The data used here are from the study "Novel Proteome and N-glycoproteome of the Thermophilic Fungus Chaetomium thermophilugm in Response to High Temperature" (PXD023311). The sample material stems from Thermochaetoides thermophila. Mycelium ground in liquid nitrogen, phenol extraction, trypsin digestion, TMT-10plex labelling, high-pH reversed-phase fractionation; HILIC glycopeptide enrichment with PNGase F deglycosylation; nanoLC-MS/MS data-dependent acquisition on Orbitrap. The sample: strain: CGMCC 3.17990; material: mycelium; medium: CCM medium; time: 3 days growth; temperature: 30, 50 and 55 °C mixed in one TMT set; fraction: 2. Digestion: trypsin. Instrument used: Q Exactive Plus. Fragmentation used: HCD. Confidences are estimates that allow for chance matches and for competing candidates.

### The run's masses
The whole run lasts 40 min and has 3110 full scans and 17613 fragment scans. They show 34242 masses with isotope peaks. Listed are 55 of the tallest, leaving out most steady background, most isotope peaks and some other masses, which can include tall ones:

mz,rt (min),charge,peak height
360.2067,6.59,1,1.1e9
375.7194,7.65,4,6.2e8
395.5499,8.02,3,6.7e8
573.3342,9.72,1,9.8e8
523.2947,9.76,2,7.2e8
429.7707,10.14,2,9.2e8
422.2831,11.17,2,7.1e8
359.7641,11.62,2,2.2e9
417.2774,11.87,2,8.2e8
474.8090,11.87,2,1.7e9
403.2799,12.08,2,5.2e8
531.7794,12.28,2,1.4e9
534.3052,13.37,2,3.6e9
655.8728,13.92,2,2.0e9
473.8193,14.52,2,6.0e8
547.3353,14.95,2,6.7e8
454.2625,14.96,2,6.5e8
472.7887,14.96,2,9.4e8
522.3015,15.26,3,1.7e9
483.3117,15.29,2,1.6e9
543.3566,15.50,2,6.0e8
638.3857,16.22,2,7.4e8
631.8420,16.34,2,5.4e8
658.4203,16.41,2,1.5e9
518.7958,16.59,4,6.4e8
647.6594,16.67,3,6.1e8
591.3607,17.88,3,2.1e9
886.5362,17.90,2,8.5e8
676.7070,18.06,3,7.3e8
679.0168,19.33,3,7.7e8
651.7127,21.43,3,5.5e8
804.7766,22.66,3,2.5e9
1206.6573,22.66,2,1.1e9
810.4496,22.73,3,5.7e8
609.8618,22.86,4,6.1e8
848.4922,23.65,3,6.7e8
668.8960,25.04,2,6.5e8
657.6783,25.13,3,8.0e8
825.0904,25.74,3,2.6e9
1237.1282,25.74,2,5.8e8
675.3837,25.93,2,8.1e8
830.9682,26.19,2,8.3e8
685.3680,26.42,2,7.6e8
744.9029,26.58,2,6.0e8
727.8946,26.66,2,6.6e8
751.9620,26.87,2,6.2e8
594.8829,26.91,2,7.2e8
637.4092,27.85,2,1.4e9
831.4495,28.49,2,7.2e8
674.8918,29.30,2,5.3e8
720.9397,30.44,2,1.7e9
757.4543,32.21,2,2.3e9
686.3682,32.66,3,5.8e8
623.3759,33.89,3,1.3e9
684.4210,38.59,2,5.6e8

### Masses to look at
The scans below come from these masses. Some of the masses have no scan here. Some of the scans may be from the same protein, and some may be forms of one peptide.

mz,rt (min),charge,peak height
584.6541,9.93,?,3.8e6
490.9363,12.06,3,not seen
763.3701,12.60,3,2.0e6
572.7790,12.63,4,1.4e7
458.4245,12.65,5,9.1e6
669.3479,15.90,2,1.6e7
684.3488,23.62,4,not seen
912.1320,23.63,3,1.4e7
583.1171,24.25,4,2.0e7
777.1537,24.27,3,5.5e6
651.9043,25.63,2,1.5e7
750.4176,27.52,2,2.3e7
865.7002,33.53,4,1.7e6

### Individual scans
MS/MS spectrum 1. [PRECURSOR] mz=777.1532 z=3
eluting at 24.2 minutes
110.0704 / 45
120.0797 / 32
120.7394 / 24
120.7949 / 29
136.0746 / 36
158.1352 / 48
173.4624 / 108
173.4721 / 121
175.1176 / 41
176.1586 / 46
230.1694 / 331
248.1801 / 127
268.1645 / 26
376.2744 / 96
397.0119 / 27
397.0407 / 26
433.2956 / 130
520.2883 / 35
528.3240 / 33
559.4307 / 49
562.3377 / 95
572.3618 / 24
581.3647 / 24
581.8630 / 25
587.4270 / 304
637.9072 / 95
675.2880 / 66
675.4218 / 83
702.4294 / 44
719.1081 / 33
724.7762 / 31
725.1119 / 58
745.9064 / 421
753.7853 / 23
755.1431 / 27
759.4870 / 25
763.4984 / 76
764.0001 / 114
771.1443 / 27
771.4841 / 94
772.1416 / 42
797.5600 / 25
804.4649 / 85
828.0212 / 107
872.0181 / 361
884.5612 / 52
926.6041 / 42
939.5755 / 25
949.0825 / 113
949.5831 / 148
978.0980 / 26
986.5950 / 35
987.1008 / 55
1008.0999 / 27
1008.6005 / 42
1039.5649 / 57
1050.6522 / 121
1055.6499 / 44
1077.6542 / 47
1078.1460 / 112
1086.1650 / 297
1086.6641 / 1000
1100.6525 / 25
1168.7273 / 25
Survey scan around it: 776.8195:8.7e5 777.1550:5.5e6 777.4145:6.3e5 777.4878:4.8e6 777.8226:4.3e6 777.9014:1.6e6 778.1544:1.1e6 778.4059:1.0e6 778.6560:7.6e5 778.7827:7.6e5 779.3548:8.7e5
Peptide candidates: {"(tmt)-K(tmt)PLEEIK(tmt)ELEGK(tmt)": "99%"}
Source protein: Reductase-like protein (CTHT_0041900, G0SAD6, Chaetomium thermophilum)
Marked peaks: y11++ 872.0181; tag ion 230.1694; b1 587.4270; b10++ 13C 949.5831; y2 433.2956; b7++ 13C 764.0001; b10++ 949.0825; b8++ 828.0212; y1 376.2744; y7++ 637.9072; y3 562.3377; p-NH3+++ 771.4841; y5 804.4649; y4 675.4218; b7++ 763.4984; b9++ 884.5612; a1 559.4307; y8++ 702.4294; b5 1055.6499; b4 926.6041; b5++ 528.3240; p-H2O+++ 771.1443; b3 797.5600; y6++ 13C 581.8630; int PLEEIK(tmt) 939.5755; b6 1168.7273; y6-H2O++ 572.3618; y6++ 581.3647

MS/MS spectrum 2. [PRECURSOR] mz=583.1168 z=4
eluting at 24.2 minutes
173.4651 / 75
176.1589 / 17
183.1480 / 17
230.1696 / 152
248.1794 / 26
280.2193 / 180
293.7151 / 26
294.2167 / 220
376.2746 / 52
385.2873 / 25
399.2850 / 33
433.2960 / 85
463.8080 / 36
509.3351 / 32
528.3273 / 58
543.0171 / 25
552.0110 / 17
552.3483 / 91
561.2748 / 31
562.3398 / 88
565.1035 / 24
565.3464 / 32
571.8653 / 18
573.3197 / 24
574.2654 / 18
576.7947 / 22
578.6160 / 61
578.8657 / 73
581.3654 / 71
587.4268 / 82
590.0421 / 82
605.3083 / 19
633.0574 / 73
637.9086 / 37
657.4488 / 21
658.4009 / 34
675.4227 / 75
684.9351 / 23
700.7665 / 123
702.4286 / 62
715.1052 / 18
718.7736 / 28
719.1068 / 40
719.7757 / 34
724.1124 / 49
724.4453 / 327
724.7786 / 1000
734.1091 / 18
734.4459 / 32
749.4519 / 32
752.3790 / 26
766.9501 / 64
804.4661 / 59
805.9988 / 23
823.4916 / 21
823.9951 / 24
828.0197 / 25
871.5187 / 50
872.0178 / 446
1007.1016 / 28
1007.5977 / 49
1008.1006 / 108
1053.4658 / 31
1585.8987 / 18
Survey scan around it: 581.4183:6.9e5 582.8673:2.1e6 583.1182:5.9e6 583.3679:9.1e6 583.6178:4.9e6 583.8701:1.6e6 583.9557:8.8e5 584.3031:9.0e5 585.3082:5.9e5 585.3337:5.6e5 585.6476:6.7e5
Same neutral mass as scan 1, in a different charge state and at about the same time. Shared peaks include scan 1's y2, y3, y4, y5, y6++, y7++, y8++ and y11++.
Peptide candidates: {"(tmt)-K(tmt)PLEEIK(tmt)ELEGK(tmt)": "99%"}
Source protein: Reductase-like protein (CTHT_0041900, G0SAD6, Chaetomium thermophilum)
Marked peaks: y11++ 872.0178; b1++ 294.2167; tag ion 230.1696; b8+++ 552.3483; y3 562.3398; y2 433.2960; b9+++ 590.0421; b1 587.4268; y4 675.4227; p-NH3++++ 578.8657; b10+++ 633.0574; y6++ 581.3654; y9++ 766.9501; y8++ 702.4286; p-H2O++++ 578.6160; y5 804.4661; b5++ 528.3273; y1 376.2746; y7++ 637.9086; b4++ 463.8080; y4-NH3 658.4009; b3++ 399.2850; b7+++ 509.3351; b8++ 828.0197; y10++ 13C 823.9951; y10++ 823.4916

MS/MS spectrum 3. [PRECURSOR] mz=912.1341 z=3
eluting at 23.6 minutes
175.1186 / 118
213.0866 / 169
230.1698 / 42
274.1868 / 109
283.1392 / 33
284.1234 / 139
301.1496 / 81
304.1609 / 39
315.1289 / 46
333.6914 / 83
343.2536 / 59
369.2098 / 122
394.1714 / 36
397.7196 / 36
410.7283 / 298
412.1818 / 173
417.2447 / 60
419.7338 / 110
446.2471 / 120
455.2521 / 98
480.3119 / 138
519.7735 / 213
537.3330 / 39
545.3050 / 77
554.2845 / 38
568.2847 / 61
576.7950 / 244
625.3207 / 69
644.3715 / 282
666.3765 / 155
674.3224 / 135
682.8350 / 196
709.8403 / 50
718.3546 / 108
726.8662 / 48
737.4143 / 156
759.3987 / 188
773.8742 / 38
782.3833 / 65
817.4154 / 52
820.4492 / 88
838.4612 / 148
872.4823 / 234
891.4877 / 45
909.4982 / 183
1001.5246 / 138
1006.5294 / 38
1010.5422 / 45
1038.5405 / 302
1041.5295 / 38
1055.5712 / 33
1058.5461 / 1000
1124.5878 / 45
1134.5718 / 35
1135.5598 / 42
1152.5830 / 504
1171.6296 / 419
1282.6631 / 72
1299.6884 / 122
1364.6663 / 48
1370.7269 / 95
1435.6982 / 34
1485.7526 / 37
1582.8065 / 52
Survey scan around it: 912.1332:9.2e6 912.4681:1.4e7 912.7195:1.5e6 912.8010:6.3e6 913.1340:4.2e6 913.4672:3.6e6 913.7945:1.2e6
Peptide candidates: {"(tmt)-LHGEATAENPDAQLGELDVQLER": "99%"}
Source protein: tRNA ligase (CTHT_0034810, G0S6G2, Chaetomium thermophilum)
Marked peaks: y9 1058.5461; b9 1152.5830; y10 1171.6296; b8 1038.5405; b6-H2O++ 410.7283; y5 644.3715; b9++ 576.7950; y7 872.4823; b8++ 519.7735; b11++ 682.8350; y6 759.3987; b7 909.4982; int AENP 412.1818; int PD 213.0866; b5 737.4143; b4 666.3765; b6 838.4612; int PDA 284.1234; y8 1001.5246; b2 480.3119; b11-NH3++ 674.3224; b5++ 369.2098; y11 1299.6884; b7-H2O++ 446.2471; y1 175.1186; b6++ 419.7338; b12++ 718.3546; b7++ 455.2521; y12 1370.7269; b6-H2O 820.4492; b4++ 333.6914; y4 545.3050; y11-NH3 1282.6631; b10++ 625.3207; b13++ 782.3833; b9-NH3++ 568.2847; y3 417.2447; b1 343.2536; y14 1582.8065; b12-NH3++ 709.8403; b11 1364.6663; int AEN 315.1289; a9 1124.5878; b7-H2O 891.4877; a8 1010.5422; b9-NH3 1135.5598; tag ion 230.1698; b3 537.3330; y2 304.1609; b13-NH3++ 773.8742; y13 1485.7526; b9-H2O 1134.5718; b12 1435.6982

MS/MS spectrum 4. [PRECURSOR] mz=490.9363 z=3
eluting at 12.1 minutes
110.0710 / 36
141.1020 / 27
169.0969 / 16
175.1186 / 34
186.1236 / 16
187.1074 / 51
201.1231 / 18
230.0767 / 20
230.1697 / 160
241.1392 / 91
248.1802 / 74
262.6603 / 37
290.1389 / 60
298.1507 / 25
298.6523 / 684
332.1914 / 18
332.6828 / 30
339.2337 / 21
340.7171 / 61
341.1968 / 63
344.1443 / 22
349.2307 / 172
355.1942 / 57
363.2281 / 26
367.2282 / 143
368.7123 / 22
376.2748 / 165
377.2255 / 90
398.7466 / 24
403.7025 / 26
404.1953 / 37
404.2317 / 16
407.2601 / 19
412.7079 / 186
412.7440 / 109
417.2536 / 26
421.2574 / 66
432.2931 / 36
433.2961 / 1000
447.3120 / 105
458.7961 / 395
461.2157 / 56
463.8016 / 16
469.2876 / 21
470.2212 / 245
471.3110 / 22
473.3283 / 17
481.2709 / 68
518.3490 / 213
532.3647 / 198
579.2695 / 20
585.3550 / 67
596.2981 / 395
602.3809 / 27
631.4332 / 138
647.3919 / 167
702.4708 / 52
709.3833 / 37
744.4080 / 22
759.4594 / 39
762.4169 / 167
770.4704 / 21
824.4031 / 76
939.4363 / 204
Peptide candidates: {"(tmt)-HNDLDDVGK(tmt)": "99%"}
Source protein: Alanine--tRNA ligase (ALA1, G0SF58, Chaetomium thermophilum)
Marked peaks: y2 433.2961; b3++ 298.6523; b3 596.2981; b6++ 470.2212; b6 939.4363; y3 532.3647; b5++ 412.7079; y4 647.3919; y5 762.4169; y1 376.2748; tag ion 230.1697; b1 367.2282; b2++ 241.1392; b5 824.4031; b2 481.2709; b3-NH3++ 290.1389; b4++ 355.1942; b6-H2O++ 461.2157; b4 709.3833; b5-NH3++ 404.1953; imm H 110.0710; b5-H2O++ 403.7025; y5-H2O 744.4080; int DLD 344.1443; a1 339.2337; b3-NH3 579.2695; int ND 230.0767

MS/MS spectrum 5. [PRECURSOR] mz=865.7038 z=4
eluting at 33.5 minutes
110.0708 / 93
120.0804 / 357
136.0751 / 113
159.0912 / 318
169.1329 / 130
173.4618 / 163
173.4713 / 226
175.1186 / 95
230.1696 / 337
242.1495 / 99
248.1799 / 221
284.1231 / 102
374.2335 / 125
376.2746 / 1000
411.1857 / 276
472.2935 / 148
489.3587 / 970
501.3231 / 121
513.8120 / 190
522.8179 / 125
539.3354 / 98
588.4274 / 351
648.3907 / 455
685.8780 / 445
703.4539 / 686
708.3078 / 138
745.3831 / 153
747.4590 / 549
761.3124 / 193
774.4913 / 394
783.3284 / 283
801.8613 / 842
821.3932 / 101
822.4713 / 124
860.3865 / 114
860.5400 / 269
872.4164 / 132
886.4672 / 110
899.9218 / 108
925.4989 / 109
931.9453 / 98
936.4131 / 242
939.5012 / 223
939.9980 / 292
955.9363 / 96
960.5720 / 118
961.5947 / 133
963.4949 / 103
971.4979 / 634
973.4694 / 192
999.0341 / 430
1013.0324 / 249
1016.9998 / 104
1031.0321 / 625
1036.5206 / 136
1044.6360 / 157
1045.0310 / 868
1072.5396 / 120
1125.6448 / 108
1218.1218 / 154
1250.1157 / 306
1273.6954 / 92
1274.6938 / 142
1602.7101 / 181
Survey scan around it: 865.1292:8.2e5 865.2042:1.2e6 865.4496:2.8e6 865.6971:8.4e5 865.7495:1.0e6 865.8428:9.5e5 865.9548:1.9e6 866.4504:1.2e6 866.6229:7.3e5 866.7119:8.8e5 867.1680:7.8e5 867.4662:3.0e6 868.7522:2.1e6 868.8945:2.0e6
Peptide candidates: {"(tmt)-SDEM(ox)IN(deam)GIINRPALGNFPPTDWADVLK(tmt) with an M+1 precursor": "90%"}
Source protein: 4-aminobutyrate aminotransferase (CTHT_0025770, G0S677, Chaetomium thermophilum)
Marked peaks: y1 376.2746; y2 489.3587; b17++ 1045.0310; y4 703.4539; b16++ 971.4979; y10++ 685.8780; y5 774.4913; imm F 120.0804; y3 588.4274; tag ion 230.1696; imm W 159.0912; b21++ 1250.1157; int PPTD 411.1857; b6 936.4131; b11++ 745.3831; y9 13C 1274.6938; b4 708.3078; b17-NH3++ 1036.5206; b6-CH4SO 872.4164; y6 960.5720; b5 821.3932; int ALG 242.1495; y9 1273.6954

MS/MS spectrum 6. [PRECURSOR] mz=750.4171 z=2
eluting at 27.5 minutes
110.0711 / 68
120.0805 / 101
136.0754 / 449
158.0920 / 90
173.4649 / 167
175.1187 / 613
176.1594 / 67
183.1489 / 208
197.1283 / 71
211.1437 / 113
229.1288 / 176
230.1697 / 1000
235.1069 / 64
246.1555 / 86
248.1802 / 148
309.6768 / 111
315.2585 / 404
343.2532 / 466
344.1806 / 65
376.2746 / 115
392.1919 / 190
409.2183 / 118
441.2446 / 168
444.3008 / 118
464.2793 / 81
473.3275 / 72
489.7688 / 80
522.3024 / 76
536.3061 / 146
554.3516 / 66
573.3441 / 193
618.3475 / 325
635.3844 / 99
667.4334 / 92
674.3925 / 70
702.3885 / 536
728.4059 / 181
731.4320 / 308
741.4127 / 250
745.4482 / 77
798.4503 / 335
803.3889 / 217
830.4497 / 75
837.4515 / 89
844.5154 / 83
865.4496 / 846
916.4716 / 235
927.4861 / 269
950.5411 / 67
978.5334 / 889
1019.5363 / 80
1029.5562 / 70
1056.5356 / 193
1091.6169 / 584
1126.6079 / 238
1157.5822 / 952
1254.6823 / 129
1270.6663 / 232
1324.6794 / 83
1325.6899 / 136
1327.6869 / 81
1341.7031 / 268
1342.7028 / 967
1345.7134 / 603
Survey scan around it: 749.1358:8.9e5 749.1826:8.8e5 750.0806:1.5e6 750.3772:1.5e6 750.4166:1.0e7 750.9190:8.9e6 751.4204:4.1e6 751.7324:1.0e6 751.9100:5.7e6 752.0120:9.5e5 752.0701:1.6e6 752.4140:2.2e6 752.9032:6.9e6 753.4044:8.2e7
Peptide candidates: {"(tmt)-ITEEYLLYAR": "99%"}
Source protein: tRNA ligase (CTHT_0034810, G0S6G2, Chaetomium thermophilum)
Marked peaks: tag ion 230.1697; y9 1157.5822; b6 978.5334; b5 865.4496; y1 175.1187; b7 1091.6169; b4 702.3885; b1 343.2532; imm Y 136.0754; a1 315.2585; y6 798.4503; y7 927.4861; p-H2O++ 741.4127; y8 1056.5356; b3 573.3441; y3-NH3 392.1919; y2-NH3 229.1288; b8 1254.6823; y3 409.2183; b2 444.3008; y5 635.3844; y1-NH3 158.0920; a5 837.4515; y2 246.1555; y4 522.3024; a4 674.3925; a6 950.5411; int YA 235.1069

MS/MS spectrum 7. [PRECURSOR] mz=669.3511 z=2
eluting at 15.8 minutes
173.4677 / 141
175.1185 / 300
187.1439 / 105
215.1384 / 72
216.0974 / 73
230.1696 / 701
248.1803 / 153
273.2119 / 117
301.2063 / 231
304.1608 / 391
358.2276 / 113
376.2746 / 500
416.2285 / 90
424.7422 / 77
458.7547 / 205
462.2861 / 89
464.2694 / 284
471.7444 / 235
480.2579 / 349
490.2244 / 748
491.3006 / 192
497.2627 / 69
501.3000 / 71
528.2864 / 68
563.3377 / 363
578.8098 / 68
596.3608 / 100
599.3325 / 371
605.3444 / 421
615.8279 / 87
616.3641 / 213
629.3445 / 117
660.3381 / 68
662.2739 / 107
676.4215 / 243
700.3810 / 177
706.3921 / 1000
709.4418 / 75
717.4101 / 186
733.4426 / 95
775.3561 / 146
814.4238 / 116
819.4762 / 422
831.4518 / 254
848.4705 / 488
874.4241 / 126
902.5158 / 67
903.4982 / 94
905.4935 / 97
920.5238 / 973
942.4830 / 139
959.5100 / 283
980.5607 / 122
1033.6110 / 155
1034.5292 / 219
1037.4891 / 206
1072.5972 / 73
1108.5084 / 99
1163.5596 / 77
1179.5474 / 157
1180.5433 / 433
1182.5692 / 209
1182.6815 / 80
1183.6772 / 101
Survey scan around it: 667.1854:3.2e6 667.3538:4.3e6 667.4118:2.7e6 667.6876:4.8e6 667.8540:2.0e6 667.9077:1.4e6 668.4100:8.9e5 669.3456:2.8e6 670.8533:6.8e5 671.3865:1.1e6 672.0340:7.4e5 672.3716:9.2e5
Peptide candidates: {"(tmt)-AYVIGN(deam)GEER": "90%"}
Source protein: Reductase-like protein (CTHT_0041900, G0SAD6, Chaetomium thermophilum)
Marked peaks: y4 490.2244; tag ion 230.1696; b6 848.4705; y2 304.1608; b3 563.3377; y1 175.1185; b2 464.2694; b4 676.4215; b1 301.2063; b8 1034.5292; y9 1037.4891; y7 775.3561; y8 874.4241; a1 273.2119; y6 662.2739; b7 905.4935; b5 733.4426; p-H2O++ 660.3381

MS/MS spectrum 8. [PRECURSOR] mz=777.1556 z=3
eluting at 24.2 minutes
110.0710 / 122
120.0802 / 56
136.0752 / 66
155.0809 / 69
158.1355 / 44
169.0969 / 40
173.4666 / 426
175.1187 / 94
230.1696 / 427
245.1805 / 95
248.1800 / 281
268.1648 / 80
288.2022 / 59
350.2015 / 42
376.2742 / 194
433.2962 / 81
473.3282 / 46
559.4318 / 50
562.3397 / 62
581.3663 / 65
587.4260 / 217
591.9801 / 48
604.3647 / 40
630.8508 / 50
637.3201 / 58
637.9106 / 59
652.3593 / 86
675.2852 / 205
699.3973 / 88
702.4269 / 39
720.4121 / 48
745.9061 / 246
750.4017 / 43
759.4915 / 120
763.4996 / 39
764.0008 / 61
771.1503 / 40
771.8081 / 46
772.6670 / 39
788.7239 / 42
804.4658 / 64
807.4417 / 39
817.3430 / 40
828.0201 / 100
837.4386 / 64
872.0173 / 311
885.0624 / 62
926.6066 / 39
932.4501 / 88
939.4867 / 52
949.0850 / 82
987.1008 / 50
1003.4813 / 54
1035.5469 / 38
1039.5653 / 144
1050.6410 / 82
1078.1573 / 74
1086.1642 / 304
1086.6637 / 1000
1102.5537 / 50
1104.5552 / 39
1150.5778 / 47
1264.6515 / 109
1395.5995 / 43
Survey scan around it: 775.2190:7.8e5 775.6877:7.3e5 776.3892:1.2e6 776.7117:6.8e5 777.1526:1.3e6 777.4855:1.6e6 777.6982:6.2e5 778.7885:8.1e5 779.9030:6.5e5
Same neutral mass as scan 2, at another charge and at about the same time. Recurring here: scan 2's y1, y2, y3, y5, y6++, y7++, y8++ and y11++.
Peptide candidates: {"(tmt)-K(tmt)PLEEIK(tmt)ELEGK(tmt)": "99%"}
Source protein: Reductase-like protein (CTHT_0041900, G0SAD6, Chaetomium thermophilum)
Marked peaks: tag ion 230.1696; y11++ 872.0173; b1 587.4260; y1 376.2742; b8++ 828.0201; b10++ 949.0850; y2 433.2962; y6++ 581.3663; y5 804.4658; y3 562.3397; b7++ 13C 764.0008; y7++ 637.9106; a1 559.4318; p-H2O+++ 771.1503; y8++ 702.4269; b4 926.6066; b7++ 763.4996

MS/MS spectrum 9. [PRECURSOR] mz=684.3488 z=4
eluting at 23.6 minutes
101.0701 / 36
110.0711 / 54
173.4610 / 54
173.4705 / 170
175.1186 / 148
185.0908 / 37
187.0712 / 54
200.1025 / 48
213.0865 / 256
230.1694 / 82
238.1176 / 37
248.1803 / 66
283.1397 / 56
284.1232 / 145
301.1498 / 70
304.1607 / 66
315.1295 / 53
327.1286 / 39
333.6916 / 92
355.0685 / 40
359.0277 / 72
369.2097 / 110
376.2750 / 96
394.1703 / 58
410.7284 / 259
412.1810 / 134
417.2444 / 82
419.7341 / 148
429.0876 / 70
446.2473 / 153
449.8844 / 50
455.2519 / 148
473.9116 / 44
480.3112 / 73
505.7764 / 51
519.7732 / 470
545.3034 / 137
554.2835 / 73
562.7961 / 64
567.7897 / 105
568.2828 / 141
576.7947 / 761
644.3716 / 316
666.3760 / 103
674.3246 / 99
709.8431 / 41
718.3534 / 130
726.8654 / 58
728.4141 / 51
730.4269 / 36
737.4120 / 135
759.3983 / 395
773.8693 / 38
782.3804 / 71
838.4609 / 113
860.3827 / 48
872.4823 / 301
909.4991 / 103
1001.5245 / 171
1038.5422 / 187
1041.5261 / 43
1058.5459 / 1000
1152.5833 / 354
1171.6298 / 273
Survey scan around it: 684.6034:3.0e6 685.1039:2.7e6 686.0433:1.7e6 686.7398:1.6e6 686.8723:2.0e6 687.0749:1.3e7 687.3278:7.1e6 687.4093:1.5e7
The same neutral mass as scan 3, at another charge and at about the same time. Shared peaks include that scan's y3, y4, y5, y6, y7, y8, y9 and y10.
Peptide candidates: {"(tmt)-LHGEATAENPDAQLGELDVQLER": "99%"}
Source protein: tRNA ligase (CTHT_0034810, G0S6G2, Chaetomium thermophilum)
Marked peaks: y9 1058.5459; b9++ 576.7947; b8++ 519.7732; y6 759.3983; b9 1152.5833; y5 644.3716; y7 872.4823; y10 1171.6298; b6-H2O++ 410.7284; int PD 213.0865; b8 1038.5422; y8 1001.5245; b7-H2O++ 446.2473; y1 175.1186; b6++ 419.7341; b7++ 455.2519; int PDA 284.1232; b9-NH3++ 568.2828; y4 545.3034; b5 737.4120; int AENP 412.1810; b12++ 718.3534; b6 838.4609; b5++ 369.2097; b9-H2O++ 567.7897; b4 666.3760; b7 909.4991; b11-NH3++ 674.3246; b4++ 333.6916; y3 417.2444; tag ion 230.1694; b2 480.3112; b13++ 782.3804; y2 304.1607; int GE 187.0712; imm H 110.0711; int AEN 315.1295; int AQ 200.1025; y9-NH3 1041.5261; b12-NH3++ 709.8431; int NPD 327.1286; b13-NH3++ 773.8693; int PD-CO 185.0908; imm Q 101.0701

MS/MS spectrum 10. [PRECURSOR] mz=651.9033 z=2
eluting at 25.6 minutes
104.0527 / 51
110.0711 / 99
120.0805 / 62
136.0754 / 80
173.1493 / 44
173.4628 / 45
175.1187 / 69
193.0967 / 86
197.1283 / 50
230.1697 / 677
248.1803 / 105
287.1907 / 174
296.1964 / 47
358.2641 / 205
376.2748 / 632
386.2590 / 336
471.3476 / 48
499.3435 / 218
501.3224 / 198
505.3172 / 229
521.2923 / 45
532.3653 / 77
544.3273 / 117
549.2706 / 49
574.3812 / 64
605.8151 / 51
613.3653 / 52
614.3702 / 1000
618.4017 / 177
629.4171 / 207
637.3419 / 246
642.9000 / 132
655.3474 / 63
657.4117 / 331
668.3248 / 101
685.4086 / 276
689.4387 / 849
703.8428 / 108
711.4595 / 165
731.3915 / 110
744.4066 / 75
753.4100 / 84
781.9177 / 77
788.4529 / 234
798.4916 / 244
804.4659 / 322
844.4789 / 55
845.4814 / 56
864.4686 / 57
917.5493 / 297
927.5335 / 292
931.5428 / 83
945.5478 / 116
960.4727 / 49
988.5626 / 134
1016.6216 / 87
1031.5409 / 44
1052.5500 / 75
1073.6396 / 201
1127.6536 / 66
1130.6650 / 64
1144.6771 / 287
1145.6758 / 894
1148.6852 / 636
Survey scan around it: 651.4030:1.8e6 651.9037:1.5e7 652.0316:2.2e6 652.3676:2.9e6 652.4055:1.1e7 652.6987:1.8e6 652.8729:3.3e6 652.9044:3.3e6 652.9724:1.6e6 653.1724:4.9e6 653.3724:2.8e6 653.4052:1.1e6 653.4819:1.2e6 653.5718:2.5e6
Peptide candidates: {"(tmt)-GVLDALEK(tmt)": "99%"}
Source protein: tRNA ligase (CTHT_0034810, G0S6G2, Chaetomium thermophilum)
Marked peaks: b4 614.3702; y4 689.4387; tag ion 230.1697; y1 376.2748; b2 386.2590; a5 657.4117; y5 804.4659; y6 917.5493; b7 927.5335; b5 685.4086; b6 798.4916; y2 505.3172; b3 499.3435; a2 358.2641; y3 618.4017; b1 287.1907; p-H2O++ 642.9000; y7 1016.6216; a3 471.3476

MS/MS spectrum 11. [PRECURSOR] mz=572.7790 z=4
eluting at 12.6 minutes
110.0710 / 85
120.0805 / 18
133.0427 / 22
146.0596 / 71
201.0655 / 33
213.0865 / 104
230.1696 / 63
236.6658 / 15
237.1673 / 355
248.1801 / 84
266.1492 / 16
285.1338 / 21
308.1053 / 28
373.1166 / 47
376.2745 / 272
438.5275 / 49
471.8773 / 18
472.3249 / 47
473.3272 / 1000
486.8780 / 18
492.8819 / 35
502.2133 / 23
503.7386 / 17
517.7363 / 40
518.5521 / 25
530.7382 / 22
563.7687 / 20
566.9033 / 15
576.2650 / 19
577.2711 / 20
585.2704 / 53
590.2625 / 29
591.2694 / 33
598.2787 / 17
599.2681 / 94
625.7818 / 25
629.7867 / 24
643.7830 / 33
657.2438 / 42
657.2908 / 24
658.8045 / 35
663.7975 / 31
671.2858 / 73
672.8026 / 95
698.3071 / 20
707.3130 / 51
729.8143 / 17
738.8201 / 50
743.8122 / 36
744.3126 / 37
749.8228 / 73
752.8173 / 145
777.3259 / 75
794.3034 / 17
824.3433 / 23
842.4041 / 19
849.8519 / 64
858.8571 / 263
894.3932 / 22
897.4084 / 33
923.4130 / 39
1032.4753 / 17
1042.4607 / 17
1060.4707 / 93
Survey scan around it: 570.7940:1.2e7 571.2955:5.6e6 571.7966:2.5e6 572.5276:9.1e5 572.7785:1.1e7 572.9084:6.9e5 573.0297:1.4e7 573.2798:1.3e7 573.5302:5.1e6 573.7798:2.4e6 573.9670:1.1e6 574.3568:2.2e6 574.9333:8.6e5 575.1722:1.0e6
Peptide candidates: {"(tmt)-W(diox)C(cam)SEVHHFC(cam)PDVPK(tmt)": "85%"}
Source protein: GTP-binding protein rho1-like protein (CTHT_0013650, G0S1H8, Chaetomium thermophilum)
Marked peaks: y2 473.3272; y2++ 237.1673; y1 376.2745; b11++ 858.8571; b9++ 752.8173; int PD 213.0865; b8++ 672.8026; b7++ 599.2681; b6 1060.4707; imm H 110.0710; b11-H2O++ 849.8519; tag ion 230.1696; int C(cam)PD 373.1166; b5 923.4130; b9-H2O++ 13C 744.3126; b9-H2O++ 743.8122; b8-H2O++ 663.7975; b2-H2O 590.2625; int FC(cam) 308.1053; b4 824.3433; b9+++ 502.2133; b6++ 530.7382; imm C(cam) 133.0427; int HF 285.1338; imm F 120.0805; b6-H2O 1042.4607; a6 1032.4753

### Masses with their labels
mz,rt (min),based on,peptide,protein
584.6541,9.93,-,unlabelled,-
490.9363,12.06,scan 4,(tmt)-HNDLDDVGK(tmt),ALA1
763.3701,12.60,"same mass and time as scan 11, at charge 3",(tmt)-W(diox)C(cam)SEVHHFC(cam)PDVPK(tmt),GTP-binding protein rho1-like protein (G0S1H8)
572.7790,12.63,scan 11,(tmt)-W(diox)C(cam)SEVHHFC(cam)PDVPK(tmt),GTP-binding protein rho1-like protein (G0S1H8)
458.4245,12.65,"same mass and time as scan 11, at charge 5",(tmt)-W(diox)C(cam)SEVHHFC(cam)PDVPK(tmt),GTP-binding protein rho1-like protein (G0S1H8)
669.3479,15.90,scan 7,(tmt)-AYVIGN(deam)GEER,Reductase-like protein (G0SAD6)
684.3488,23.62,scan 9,(tmt)-LHGEATAENPDAQLGELDVQLER,tRNA ligase (G0S6G2)
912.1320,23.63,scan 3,(tmt)-LHGEATAENPDAQLGELDVQLER,tRNA ligase (G0S6G2)
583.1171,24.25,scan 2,(tmt)-K(tmt)PLEEIK(tmt)ELEGK(tmt),Reductase-like protein (G0SAD6)
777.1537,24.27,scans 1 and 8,(tmt)-K(tmt)PLEEIK(tmt)ELEGK(tmt),Reductase-like protein (G0SAD6)
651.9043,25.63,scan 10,(tmt)-GVLDALEK(tmt),tRNA ligase (G0S6G2)
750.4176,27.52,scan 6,(tmt)-ITEEYLLYAR,tRNA ligase (G0S6G2)
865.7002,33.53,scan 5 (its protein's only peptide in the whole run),(tmt)-SDEM(ox)IN(deam)GIINRPALGNFPPTDWADVLK(tmt) with an M+1 precursor,4-aminobutyrate aminotransferase (G0S677) (rests on one peptide)

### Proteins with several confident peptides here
- Scans 1, 2, 7 and 8: 2 peptides of Reductase-like protein (CTHT_0041900, G0SAD6, Chaetomium thermophilum). These scans cover residues 184-193 and 250-261 of its 321 residues.
- Scans 3, 6, 9 and 10: 3 peptides of tRNA ligase (CTHT_0034810, G0S6G2, Chaetomium thermophilum). These scans cover residues 357-366, 668-675 and 724-746 of its 846 residues.